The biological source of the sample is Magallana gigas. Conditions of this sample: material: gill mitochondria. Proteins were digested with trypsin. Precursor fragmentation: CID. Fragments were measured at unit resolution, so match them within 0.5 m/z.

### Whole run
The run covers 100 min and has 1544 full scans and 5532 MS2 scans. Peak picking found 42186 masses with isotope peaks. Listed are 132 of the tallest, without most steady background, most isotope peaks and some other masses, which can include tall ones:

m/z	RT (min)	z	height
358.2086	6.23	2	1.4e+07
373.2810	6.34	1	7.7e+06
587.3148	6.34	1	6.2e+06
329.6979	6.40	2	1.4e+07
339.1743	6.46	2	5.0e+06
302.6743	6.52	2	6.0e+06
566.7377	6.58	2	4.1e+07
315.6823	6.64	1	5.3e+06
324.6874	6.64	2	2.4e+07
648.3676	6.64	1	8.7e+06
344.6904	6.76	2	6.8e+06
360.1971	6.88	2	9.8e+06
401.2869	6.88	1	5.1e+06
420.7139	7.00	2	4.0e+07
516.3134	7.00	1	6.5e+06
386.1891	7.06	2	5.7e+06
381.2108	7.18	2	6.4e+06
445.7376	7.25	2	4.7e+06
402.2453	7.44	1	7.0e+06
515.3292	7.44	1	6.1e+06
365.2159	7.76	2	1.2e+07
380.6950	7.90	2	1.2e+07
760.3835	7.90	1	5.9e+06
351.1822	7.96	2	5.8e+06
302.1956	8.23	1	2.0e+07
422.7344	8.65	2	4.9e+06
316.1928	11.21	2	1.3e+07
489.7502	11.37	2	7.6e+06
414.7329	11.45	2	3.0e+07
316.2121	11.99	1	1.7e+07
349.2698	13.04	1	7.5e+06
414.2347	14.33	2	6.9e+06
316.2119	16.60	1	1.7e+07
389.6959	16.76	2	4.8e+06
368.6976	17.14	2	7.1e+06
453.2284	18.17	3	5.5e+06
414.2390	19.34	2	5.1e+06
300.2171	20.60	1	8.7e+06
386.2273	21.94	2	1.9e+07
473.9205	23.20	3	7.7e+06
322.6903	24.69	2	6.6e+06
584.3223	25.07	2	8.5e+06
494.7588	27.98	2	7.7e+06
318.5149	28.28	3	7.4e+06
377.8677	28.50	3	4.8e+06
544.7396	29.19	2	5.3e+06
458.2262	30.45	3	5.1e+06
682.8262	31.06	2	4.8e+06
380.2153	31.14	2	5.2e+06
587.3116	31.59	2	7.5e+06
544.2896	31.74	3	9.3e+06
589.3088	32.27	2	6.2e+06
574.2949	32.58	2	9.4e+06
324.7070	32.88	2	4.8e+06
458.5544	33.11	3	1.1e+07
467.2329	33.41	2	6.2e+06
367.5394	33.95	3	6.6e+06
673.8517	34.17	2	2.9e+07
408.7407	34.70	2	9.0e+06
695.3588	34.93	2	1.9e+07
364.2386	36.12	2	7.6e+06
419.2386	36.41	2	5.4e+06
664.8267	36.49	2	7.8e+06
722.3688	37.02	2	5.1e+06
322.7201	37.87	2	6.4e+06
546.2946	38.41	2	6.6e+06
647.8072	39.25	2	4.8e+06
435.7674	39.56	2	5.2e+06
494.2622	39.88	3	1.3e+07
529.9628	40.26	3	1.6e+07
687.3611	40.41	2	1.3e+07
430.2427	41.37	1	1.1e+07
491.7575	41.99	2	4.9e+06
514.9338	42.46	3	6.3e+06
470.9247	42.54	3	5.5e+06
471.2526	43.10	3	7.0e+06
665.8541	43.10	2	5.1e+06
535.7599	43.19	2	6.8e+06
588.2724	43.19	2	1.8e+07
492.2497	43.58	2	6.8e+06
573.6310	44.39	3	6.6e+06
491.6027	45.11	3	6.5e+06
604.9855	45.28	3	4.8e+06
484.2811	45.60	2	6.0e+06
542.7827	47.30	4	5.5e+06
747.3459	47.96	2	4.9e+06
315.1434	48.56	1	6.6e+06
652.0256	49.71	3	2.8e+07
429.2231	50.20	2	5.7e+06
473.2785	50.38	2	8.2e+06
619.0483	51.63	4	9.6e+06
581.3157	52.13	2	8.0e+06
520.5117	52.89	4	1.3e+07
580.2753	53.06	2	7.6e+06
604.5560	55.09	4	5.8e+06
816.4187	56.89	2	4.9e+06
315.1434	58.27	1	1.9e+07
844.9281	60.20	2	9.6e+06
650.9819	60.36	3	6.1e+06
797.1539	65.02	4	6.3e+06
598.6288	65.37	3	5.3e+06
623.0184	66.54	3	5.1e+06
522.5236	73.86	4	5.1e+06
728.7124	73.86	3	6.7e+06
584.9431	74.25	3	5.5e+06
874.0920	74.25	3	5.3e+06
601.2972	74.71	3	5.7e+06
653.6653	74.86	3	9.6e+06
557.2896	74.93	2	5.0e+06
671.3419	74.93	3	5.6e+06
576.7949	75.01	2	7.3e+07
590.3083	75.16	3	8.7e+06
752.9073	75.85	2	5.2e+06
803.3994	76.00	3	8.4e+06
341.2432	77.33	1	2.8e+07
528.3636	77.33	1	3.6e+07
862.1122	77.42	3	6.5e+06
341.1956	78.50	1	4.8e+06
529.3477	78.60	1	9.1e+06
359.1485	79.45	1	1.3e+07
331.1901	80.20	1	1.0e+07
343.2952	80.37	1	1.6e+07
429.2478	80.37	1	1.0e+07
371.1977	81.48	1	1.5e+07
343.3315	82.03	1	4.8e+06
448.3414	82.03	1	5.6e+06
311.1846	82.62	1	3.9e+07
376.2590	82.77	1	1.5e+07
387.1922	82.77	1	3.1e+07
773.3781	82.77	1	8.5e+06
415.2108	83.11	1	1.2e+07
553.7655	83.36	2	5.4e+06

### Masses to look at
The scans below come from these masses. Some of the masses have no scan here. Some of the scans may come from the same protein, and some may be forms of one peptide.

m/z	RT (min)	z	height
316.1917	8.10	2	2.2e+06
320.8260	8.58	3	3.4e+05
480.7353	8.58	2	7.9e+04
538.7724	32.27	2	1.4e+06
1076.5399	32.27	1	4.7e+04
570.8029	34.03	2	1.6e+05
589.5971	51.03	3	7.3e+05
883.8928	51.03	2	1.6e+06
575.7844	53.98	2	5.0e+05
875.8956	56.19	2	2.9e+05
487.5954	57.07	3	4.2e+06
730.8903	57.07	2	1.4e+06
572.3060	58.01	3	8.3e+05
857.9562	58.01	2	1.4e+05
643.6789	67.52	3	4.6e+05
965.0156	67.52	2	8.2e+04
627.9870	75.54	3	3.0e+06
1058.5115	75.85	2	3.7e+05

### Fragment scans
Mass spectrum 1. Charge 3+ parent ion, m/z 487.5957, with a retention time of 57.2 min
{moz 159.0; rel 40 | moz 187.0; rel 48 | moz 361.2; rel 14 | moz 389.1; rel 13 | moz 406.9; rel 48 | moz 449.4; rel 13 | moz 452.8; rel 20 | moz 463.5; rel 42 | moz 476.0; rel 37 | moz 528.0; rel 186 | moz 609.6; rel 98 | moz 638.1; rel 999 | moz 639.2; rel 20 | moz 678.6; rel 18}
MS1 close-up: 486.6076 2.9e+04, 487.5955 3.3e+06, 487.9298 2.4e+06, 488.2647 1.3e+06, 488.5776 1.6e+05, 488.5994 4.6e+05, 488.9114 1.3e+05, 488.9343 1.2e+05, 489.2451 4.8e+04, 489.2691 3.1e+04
Assignments: [(638.1, "y11^2+"), (528.0, "y9^2+"), (609.6, "y10^2+ or b11^2+"), (187.0, "b2"), (463.5, "y8^2+"), (159.0, "a2")]
Sequence: DAGYEIALDRLPK
Estimated confidence: 90%
Source protein: Saccharopine dehydrogenase (NAD(+), L-glutamate-forming) (A0A8W8LL21, Magallana gigas)

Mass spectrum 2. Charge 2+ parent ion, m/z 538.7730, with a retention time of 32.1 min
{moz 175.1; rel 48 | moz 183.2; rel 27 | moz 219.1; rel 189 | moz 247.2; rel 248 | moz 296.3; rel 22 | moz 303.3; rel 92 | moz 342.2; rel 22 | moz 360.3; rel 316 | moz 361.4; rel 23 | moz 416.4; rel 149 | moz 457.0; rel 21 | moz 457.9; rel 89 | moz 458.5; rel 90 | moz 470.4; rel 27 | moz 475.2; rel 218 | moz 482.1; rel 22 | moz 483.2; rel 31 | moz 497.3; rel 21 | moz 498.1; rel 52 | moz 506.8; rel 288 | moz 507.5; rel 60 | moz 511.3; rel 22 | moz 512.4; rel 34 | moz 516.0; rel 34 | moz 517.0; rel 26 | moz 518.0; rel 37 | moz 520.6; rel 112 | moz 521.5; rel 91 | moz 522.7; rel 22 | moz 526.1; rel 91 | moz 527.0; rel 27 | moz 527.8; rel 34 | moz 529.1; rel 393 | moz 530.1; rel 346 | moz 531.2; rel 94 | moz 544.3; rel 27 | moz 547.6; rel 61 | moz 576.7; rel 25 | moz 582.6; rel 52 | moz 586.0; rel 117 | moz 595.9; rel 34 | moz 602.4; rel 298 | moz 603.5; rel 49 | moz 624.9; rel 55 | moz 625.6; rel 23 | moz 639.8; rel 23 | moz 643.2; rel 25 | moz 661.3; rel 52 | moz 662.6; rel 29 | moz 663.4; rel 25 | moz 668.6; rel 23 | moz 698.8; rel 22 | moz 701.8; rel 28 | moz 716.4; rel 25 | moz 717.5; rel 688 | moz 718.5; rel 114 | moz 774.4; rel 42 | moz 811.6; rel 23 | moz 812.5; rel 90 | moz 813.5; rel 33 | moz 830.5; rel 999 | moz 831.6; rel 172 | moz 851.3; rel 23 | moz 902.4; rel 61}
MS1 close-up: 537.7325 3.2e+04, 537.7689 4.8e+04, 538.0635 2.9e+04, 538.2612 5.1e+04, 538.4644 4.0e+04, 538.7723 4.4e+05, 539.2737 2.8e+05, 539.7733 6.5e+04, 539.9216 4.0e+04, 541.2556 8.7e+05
Assignments: [(830.5, "y7"), (717.5, "y6"), (360.3, "b3"), (602.4, "y5"), (247.2, "b2"), (475.2, "b4"), (219.1, "a2"), (831.6, "y7 iso1"), (416.4, "y3"), (718.5, "y6 iso1"), (303.3, "y2"), (812.5, "y7-H2O"), (661.3, "b6"), (603.5, "y5 iso1"), (175.1, "y1"), (774.4, "b7"), (361.4, "b3 iso1"), (342.2, "b3-H2O")]
Sequence: M[Oxidation]VLDGEIQR
Estimated confidence: 99%
Source protein: Saccharopine dehydrogenase (NAD(+), L-glutamate-forming) (A0A8W8LL21, Magallana gigas)

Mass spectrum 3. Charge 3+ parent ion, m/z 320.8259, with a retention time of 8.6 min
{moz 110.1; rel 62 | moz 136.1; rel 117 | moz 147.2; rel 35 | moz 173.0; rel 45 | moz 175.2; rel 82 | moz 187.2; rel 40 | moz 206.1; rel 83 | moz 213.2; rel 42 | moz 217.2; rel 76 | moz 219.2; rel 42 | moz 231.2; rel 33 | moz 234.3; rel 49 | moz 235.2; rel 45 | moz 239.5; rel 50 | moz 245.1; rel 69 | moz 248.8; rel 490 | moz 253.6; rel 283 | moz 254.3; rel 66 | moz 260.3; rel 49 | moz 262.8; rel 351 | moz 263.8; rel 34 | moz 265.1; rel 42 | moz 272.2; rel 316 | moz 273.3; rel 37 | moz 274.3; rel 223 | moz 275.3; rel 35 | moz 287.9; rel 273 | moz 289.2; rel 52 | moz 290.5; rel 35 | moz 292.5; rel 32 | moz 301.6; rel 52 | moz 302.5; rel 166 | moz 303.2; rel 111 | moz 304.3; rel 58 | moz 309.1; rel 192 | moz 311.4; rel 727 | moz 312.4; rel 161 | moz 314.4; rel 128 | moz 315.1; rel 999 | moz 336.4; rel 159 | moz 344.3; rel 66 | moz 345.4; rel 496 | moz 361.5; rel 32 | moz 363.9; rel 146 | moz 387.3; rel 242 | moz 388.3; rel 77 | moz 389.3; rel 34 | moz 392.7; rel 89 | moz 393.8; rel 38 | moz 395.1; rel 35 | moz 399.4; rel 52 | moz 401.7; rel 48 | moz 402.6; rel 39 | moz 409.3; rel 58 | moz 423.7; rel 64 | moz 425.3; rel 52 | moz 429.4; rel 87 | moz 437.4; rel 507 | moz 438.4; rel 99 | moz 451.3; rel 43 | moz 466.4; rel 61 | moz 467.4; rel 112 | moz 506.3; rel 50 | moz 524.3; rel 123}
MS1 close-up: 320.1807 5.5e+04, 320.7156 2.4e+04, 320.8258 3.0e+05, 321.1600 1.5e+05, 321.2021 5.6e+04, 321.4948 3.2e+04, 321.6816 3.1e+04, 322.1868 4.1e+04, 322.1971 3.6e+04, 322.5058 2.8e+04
Assignments: [(315.1, "precursor-H2O^3+"), (437.4, "y3"), (345.4, "y5^2+"), (262.8, "b4^2+"), (272.2, "b2"), (287.9, "y4^2+"), (387.3, "b3"), (274.3, "y2"), (336.4, "y5-H2O^2+"), (524.3, "b4"), (136.1, "immonium Y"), (438.4, "y3 iso1"), (175.2, "y1"), (388.3, "b3 iso1"), (110.1, "immonium H")]
Sequence: RDDHYVR
Estimated confidence: 99%
Source protein: Saccharopine dehydrogenase (NAD(+), L-glutamate-forming) (A0A8W8LL21, Magallana gigas)

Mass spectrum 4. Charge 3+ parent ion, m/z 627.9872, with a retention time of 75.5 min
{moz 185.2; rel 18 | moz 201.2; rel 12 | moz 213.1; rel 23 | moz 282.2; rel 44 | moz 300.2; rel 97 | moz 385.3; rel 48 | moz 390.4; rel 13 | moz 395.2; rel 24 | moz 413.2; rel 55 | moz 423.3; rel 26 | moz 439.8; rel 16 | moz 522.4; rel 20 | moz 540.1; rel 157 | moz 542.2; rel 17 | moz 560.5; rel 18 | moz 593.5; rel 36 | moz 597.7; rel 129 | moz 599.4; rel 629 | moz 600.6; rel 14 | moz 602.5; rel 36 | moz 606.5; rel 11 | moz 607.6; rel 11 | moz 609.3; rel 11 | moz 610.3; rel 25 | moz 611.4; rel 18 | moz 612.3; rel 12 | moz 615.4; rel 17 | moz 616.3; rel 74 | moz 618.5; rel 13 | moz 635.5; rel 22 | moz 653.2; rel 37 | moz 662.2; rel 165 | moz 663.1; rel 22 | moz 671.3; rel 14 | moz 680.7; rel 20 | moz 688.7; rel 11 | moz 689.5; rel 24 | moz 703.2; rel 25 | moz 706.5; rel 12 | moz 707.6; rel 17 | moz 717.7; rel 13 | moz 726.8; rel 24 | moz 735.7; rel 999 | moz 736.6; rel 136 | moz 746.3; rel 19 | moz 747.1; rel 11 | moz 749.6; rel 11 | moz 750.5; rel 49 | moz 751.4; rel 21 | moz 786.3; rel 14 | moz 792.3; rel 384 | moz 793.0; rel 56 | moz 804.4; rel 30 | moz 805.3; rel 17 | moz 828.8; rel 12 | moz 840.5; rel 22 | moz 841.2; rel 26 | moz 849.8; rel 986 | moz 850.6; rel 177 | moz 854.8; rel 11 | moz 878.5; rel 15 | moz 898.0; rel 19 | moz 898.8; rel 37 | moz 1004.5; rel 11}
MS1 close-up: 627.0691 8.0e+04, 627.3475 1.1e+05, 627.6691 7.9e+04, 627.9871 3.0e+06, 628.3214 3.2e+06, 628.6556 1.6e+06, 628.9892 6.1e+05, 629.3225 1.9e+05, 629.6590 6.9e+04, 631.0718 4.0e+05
Assignments: [(735.7, "y12^2+"), (849.8, "y14^2+"), (599.4, "y15^3+"), (792.3, "y13^2+"), (662.2, "y11^2+"), (540.1, "y9^2+"), (597.7, "y10^2+"), (300.2, "b3"), (413.2, "b4"), (750.5, "y6"), (385.3, "a4"), (282.2, "b3-H2O"), (804.4, "b7"), (423.3, "y3"), (395.2, "b4-H2O"), (840.5, "y14-H2O^2+"), (635.5, "y5"), (751.4, "y6 iso1"), (522.4, "y4"), (805.3, "b7 iso1"), (1004.5, "b9")]
Sequence: SPDLFEDSLKDLVFEK
Estimated confidence: 99%
Source protein: Saccharopine dehydrogenase (NAD(+), L-glutamate-forming) (A0A8W8LL21, Magallana gigas)

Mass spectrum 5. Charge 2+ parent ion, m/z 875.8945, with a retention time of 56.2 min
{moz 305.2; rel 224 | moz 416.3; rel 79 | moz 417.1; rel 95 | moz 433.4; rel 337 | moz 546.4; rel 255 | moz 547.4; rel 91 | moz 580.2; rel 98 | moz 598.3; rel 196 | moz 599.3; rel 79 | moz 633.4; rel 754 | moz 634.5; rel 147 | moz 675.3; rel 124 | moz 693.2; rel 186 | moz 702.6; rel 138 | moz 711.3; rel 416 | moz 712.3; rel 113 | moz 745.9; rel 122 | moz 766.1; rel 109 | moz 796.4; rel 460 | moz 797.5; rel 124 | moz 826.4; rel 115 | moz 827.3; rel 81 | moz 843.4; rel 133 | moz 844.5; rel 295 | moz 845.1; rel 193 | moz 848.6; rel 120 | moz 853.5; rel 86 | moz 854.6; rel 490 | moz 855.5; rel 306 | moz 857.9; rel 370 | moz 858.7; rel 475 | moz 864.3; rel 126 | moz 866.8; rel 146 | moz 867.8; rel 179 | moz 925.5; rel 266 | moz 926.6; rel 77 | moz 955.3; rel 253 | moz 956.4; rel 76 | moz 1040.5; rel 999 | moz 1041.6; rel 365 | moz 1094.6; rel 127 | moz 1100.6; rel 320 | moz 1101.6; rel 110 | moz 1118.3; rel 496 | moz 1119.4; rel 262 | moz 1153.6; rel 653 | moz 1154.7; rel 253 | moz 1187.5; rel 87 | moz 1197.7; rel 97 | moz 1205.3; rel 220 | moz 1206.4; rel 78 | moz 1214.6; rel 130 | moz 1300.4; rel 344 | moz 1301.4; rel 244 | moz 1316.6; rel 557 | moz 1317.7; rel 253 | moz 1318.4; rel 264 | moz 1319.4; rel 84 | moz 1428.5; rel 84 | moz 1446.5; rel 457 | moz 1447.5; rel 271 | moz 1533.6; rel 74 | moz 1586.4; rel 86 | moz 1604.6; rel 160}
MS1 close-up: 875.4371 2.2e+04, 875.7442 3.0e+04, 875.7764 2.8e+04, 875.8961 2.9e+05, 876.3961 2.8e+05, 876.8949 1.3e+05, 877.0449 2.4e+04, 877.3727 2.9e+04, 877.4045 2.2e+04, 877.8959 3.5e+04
Assignments: [(1040.5, "y9"), (633.4, "y6"), (1153.6, "y10"), (1316.6, "y11"), (1118.3, "b9"), (796.4, "y7"), (1446.5, "b12"), (711.3, "b6"), (1041.6, "y9 iso1"), (433.4, "y4"), (925.5, "y8"), (1318.4, "b11"), (1119.4, "b9 iso1"), (546.4, "y5"), (955.3, "b8"), (1154.7, "y10 iso1"), (1317.7, "y11 iso1"), (305.2, "y3"), (1205.3, "b10"), (598.3, "b5"), (693.2, "b6-H2O"), (1604.6, "b14"), (634.5, "y6 iso1"), (866.8, "precursor-H2O^2+"), (797.5, "y7 iso1"), (826.4, "b7"), (712.3, "b6 iso1"), (580.2, "b5-H2O"), (417.1, "b4-H2O"), (547.4, "y5 iso1"), (1187.5, "b10-H2O"), (1428.5, "b12-H2O"), (1319.4, "b11 iso1"), (416.3, "y4-NH3"), (599.3, "b5 iso1"), (1206.4, "b10 iso1"), (926.6, "y8 iso1"), (956.4, "b8 iso1"), (1533.6, "b13")]
Sequence: DSTMYIDEYSIQSAK
Estimated confidence: 99%
Source protein: Saccharopine dehydrogenase (NAD(+), L-glutamate-forming) (A0A8W8LL21, Magallana gigas)

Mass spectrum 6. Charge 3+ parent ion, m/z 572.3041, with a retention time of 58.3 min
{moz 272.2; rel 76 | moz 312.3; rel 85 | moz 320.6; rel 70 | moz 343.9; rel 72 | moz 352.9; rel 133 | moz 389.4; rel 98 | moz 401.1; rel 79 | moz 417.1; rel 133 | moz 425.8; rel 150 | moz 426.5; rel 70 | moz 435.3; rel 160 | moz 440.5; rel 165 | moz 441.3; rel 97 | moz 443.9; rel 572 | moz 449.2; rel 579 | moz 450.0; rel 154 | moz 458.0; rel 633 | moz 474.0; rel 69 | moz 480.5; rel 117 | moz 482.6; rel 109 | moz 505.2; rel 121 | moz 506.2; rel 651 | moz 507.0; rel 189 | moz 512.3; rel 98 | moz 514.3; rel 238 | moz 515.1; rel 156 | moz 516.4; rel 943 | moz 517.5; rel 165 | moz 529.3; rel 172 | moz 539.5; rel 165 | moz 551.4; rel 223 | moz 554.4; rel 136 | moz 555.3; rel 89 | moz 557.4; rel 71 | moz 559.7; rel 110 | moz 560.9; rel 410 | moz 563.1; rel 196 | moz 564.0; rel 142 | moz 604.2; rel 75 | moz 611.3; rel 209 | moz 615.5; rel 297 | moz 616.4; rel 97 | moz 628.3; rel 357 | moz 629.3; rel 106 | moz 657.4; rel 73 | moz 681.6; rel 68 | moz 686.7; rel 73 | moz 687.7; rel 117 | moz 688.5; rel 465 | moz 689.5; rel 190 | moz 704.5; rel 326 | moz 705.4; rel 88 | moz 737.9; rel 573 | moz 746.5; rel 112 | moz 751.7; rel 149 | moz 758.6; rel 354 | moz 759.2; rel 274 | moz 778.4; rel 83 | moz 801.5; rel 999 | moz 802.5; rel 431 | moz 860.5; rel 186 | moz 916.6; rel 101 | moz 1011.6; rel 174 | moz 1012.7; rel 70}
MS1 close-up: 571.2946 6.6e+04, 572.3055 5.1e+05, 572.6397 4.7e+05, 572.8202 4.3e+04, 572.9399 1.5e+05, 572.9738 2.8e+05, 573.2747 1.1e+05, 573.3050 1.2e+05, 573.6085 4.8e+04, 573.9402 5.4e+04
Assignments: [(801.5, "y7"), (506.2, "y13^3+ or y9^2+"), (458.0, "b8^2+ or y8^2+"), (688.5, "y6"), (802.5, "y7 iso1"), (758.6, "y13^2+"), (704.5, "b6"), (514.3, "b9^2+"), (689.5, "y6 iso1"), (1011.6, "y9"), (529.3, "a5"), (352.9, "b6^2+"), (389.4, "y3"), (705.4, "b6 iso1"), (557.4, "b5"), (1012.7, "y9 iso1")]
Sequence: AQKDNM[Oxidation]PLLDAIIEK
Estimated confidence: 95%
Source protein: Saccharopine dehydrogenase (NAD(+), L-glutamate-forming) (A0A8W8LL21, Magallana gigas)

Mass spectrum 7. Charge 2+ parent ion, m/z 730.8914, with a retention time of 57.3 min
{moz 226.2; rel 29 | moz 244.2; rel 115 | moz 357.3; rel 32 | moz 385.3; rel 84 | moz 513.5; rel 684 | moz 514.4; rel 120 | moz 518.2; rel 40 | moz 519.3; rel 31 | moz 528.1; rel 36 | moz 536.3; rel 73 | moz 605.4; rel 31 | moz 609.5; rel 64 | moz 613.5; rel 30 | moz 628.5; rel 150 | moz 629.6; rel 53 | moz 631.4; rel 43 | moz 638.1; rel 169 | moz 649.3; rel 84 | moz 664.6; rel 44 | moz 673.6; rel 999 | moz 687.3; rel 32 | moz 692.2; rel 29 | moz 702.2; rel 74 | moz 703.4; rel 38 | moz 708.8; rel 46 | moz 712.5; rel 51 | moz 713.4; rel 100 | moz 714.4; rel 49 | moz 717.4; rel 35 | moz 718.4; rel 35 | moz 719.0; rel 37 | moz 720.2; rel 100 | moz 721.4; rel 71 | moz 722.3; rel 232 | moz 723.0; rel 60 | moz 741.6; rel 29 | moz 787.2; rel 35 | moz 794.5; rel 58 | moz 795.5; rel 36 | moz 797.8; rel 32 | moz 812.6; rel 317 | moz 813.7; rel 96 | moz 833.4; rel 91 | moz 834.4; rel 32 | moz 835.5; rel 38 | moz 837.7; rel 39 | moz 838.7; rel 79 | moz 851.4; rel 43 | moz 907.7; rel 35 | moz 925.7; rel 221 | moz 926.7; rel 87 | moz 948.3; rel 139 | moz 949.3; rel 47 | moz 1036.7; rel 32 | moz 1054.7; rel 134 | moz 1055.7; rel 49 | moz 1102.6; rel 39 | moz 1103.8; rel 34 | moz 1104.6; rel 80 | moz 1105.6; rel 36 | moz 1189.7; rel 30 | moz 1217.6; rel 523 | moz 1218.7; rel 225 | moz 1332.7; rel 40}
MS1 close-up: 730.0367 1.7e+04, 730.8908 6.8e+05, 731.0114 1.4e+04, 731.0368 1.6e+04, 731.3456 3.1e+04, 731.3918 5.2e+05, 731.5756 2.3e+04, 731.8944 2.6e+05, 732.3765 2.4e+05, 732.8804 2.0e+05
Assignments: [(673.6, "y12^2+"), (513.5, "y4"), (1217.6, "y10 or b11"), (812.6, "y7"), (722.3, "precursor-H2O^2+"), (925.7, "y8"), (638.1, "y11^2+"), (628.5, "y5"), (948.3, "b9"), (1054.7, "y9"), (514.4, "y4 iso1"), (244.2, "b3 or y2"), (720.2, "b7"), (813.7, "y7 iso1"), (833.4, "b8"), (926.7, "y8 iso1"), (649.3, "b6"), (1104.6, "b10"), (536.3, "b5"), (794.5, "y7-H2O"), (629.6, "y5 iso1"), (1055.7, "y9 iso1"), (949.3, "b9 iso1"), (631.4, "b6-H2O"), (518.2, "b5-H2O"), (528.1, "y9^2+"), (1105.6, "b10 iso1"), (907.7, "y8-H2O"), (1036.7, "y9-H2O"), (357.3, "y3"), (834.4, "b8 iso1"), (1189.7, "a11"), (741.6, "y6")]
Sequence: DAGYEIALDRLPK
Estimated confidence: 99%
Source protein: Saccharopine dehydrogenase (NAD(+), L-glutamate-forming) (A0A8W8LL21, Magallana gigas)

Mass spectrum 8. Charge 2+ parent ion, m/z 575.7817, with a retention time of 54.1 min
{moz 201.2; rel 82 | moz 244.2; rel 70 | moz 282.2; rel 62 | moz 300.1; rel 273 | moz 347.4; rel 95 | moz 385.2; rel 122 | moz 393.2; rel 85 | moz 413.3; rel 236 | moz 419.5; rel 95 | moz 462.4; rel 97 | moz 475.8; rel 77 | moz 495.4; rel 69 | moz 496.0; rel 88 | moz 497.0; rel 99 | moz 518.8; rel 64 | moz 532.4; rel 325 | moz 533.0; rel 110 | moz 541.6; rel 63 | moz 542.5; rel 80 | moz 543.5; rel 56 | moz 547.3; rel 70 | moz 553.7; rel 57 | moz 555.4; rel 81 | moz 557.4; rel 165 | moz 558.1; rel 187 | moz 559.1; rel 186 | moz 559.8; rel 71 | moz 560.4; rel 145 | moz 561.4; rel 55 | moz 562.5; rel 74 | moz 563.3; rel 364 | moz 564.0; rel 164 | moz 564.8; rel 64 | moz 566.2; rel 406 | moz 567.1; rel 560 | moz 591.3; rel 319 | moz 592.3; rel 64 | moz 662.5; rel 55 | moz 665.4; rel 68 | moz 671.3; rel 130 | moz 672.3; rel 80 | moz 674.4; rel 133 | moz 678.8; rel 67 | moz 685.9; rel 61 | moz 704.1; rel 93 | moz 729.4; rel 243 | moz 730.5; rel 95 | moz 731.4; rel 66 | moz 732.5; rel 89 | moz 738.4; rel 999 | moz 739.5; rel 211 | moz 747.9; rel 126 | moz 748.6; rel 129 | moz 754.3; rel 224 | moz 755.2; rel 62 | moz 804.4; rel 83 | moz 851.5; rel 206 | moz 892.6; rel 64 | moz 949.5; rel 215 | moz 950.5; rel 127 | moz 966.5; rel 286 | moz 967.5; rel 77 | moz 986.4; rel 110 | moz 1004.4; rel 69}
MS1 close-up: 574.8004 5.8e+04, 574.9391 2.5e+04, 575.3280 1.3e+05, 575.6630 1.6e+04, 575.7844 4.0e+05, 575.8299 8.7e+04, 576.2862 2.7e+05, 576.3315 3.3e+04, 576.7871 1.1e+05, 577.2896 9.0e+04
Compared with scan 4, this peptide measures about 731.39 Da lighter. The peaks in common include that scan's b3, b4, b7 and b9.
Assignments: [(738.4, "y6"), (567.1, "precursor-H2O^2+"), (532.4, "y9^2+"), (591.3, "y5"), (966.5, "y8"), (300.1, "b3"), (413.3, "b4"), (949.5, "y8-NH3"), (739.5, "y6 iso1"), (851.5, "y7"), (560.4, "b5"), (671.3, "b6-H2O"), (950.5, "y8-NH3 iso1"), (385.2, "a4"), (462.4, "y4"), (347.4, "y3"), (804.4, "b7"), (967.5, "y8 iso1"), (1004.4, "b9"), (592.3, "y5 iso1"), (282.2, "b3-H2O"), (561.4, "b5 iso1")]
Sequence: SPDLFEDSLK
Estimated confidence: 99%
Source protein: Saccharopine dehydrogenase (NAD(+), L-glutamate-forming) (A0A8W8LL21, Magallana gigas)

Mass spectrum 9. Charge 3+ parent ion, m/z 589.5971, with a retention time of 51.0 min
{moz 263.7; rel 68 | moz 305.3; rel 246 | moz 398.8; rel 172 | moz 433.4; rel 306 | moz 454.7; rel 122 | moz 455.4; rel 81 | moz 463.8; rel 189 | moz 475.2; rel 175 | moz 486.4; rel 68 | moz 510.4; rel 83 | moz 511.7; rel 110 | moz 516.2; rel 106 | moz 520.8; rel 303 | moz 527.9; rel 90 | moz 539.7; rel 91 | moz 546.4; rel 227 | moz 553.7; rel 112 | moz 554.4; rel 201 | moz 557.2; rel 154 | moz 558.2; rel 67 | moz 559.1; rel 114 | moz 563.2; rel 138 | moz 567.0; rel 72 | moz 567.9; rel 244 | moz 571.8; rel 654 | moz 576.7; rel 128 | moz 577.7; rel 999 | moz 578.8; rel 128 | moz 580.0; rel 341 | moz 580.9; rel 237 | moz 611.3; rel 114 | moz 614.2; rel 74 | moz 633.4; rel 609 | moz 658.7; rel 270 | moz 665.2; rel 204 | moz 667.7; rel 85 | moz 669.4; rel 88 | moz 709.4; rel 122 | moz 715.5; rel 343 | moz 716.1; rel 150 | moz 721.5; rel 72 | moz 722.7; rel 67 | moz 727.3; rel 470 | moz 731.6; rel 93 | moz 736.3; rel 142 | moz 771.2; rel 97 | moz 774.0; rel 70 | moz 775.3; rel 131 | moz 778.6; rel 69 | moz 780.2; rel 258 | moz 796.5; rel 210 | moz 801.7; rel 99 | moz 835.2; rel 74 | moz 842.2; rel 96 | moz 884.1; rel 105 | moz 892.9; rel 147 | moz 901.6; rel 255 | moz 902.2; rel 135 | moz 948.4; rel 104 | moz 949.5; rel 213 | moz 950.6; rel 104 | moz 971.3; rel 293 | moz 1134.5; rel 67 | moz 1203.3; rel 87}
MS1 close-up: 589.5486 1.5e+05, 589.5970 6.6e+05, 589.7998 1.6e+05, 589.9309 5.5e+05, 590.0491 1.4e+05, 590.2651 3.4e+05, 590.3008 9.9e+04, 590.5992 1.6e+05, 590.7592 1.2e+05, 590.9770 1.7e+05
Against scan 5, the neutral mass is about 16.00 Da heavier. Shared peaks include scan 5's y3, y4, y5, y6 and y7. Shifted by that mass: that scan's b5 to 614.2, b6 to 727.3, b8 to 971.3, b9 to 1134.5.
Assignments: [(577.7, "y10^2+"), (633.4, "y6"), (727.3, "b6"), (433.4, "y4"), (520.8, "y9^2+"), (971.3, "b8"), (658.7, "y11^2+ or b11-H2O^2+"), (305.3, "y3"), (567.9, "b9^2+"), (546.4, "y5"), (796.5, "y7"), (398.8, "y7^2+"), (775.3, "b13^2+"), (709.4, "b6-H2O"), (611.3, "b10^2+"), (614.2, "b5"), (774.0, "y13-H2O^2+"), (486.4, "b8^2+"), (722.7, "b12-H2O^2+"), (1134.5, "b9")]
Sequence: DSTM[Oxidation]YIDEYSIQSAK
Estimated confidence: 99%
Source protein: Saccharopine dehydrogenase (NAD(+), L-glutamate-forming) (A0A8W8LL21, Magallana gigas)

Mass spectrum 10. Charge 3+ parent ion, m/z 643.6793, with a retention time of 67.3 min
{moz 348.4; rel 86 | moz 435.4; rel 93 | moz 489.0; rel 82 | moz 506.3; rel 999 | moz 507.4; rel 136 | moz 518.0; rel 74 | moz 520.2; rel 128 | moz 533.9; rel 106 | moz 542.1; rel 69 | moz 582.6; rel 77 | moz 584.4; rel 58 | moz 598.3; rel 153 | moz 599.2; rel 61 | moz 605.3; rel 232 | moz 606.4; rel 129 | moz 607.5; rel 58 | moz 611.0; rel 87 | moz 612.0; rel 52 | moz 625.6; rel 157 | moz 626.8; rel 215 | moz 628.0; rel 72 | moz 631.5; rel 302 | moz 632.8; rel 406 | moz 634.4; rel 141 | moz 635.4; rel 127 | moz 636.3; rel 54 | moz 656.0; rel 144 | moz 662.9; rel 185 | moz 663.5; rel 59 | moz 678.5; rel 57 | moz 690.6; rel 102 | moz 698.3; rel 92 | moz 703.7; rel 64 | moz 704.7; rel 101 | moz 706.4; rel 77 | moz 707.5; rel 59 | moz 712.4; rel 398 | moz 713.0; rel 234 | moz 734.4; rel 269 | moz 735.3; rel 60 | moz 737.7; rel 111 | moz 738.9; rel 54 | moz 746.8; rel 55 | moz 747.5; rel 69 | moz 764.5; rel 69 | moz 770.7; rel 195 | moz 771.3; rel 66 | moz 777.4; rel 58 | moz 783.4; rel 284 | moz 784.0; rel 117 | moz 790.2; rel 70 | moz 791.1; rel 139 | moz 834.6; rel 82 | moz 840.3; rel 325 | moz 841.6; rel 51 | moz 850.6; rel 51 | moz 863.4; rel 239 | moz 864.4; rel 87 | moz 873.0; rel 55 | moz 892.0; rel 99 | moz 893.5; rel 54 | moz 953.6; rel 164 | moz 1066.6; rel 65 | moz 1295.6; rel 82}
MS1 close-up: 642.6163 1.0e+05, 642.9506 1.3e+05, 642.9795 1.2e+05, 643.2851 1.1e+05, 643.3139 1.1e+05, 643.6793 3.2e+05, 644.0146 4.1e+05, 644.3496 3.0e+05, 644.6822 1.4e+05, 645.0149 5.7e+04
Assignments: [(506.3, "y4"), (712.4, "b13^2+"), (840.3, "b8"), (783.4, "b7"), (734.4, "y6"), (863.4, "y7"), (605.3, "y5"), (662.9, "b12^2+"), (953.6, "b9"), (598.3, "b11^2+"), (507.4, "y4 iso1"), (533.9, "b10^2+"), (892.0, "b16^2+"), (864.4, "y7 iso1"), (834.6, "b15^2+"), (489.0, "y8^2+"), (1066.6, "b10"), (735.3, "y6 iso1")]
Sequence: LKAIEDLGLLEEVPM[Oxidation]DK
Estimated confidence: 99%
Source protein: a variant or close relative of Saccharopine dehydrogenase (NAD(+), L-glutamate-forming) (A0A8W8LL21, Magallana gigas)

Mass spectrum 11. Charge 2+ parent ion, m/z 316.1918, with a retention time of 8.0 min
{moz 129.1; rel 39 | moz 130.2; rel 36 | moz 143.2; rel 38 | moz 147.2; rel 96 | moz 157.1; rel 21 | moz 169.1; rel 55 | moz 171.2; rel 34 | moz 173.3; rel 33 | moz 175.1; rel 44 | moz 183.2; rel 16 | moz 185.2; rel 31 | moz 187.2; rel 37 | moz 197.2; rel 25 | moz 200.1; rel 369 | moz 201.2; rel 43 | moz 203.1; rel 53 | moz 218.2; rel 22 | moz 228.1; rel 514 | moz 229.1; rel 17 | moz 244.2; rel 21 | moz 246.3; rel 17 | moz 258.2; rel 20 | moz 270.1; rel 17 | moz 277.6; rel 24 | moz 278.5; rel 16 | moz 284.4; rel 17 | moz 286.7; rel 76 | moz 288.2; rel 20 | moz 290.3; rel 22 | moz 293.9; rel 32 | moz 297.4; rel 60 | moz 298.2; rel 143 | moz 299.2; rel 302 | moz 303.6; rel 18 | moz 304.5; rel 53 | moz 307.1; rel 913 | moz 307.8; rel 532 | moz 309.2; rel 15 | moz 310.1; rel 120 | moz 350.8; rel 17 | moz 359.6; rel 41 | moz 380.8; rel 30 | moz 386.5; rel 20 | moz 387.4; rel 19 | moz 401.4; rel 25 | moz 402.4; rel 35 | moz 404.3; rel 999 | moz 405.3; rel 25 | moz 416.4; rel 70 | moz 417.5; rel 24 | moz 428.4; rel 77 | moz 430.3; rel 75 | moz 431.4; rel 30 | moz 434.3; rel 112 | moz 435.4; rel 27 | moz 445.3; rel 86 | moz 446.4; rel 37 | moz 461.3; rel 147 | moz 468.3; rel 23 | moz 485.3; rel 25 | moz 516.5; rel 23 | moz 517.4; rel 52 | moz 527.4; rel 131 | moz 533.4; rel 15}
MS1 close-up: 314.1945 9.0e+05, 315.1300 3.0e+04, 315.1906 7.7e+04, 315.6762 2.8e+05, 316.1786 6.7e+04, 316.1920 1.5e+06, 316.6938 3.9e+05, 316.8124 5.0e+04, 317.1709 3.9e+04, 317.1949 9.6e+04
Assignments: none
Sequence: none found

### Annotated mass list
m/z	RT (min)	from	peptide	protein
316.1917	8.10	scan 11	unassigned	-
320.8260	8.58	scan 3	RDDHYVR	Saccharopine dehydrogenase (NAD(+), L-glutamate-forming) (A0A8W8LL21)
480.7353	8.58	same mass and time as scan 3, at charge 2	RDDHYVR	Saccharopine dehydrogenase (NAD(+), L-glutamate-forming) (A0A8W8LL21)
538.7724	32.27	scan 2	M[Oxidation]VLDGEIQR	Saccharopine dehydrogenase (NAD(+), L-glutamate-forming) (A0A8W8LL21)
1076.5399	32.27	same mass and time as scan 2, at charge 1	M[Oxidation]VLDGEIQR	Saccharopine dehydrogenase (NAD(+), L-glutamate-forming) (A0A8W8LL21)
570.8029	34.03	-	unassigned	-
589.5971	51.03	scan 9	DSTM[Oxidation]YIDEYSIQSAK	Saccharopine dehydrogenase (NAD(+), L-glutamate-forming) (A0A8W8LL21)
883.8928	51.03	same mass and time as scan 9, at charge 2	DSTM[Oxidation]YIDEYSIQSAK	Saccharopine dehydrogenase (NAD(+), L-glutamate-forming) (A0A8W8LL21)
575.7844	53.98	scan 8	SPDLFEDSLK	Saccharopine dehydrogenase (NAD(+), L-glutamate-forming) (A0A8W8LL21)
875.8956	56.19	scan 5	DSTMYIDEYSIQSAK	Saccharopine dehydrogenase (NAD(+), L-glutamate-forming) (A0A8W8LL21)
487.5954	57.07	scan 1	DAGYEIALDRLPK	Saccharopine dehydrogenase (NAD(+), L-glutamate-forming) (A0A8W8LL21)
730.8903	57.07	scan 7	DAGYEIALDRLPK	Saccharopine dehydrogenase (NAD(+), L-glutamate-forming) (A0A8W8LL21)
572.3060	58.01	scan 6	AQKDNM[Oxidation]PLLDAIIEK	Saccharopine dehydrogenase (NAD(+), L-glutamate-forming) (A0A8W8LL21)
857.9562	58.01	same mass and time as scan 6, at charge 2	AQKDNM[Oxidation]PLLDAIIEK	Saccharopine dehydrogenase (NAD(+), L-glutamate-forming) (A0A8W8LL21)
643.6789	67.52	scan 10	LKAIEDLGLLEEVPM[Oxidation]DK	a variant or close relative of Saccharopine dehydrogenase (NAD(+), L-glutamate-forming) (A0A8W8LL21)
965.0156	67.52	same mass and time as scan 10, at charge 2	LKAIEDLGLLEEVPM[Oxidation]DK	a variant or close relative of Saccharopine dehydrogenase (NAD(+), L-glutamate-forming) (A0A8W8LL21)
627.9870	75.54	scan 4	SPDLFEDSLKDLVFEK	Saccharopine dehydrogenase (NAD(+), L-glutamate-forming) (A0A8W8LL21)
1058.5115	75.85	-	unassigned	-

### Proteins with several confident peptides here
- Scans 1, 2, 3, 4, 5, 6, 7, 8, 9 and 10: 8 peptides of Saccharopine dehydrogenase (NAD(+), L-glutamate-forming) (A0A8W8LL21, Magallana gigas) or of its close relatives.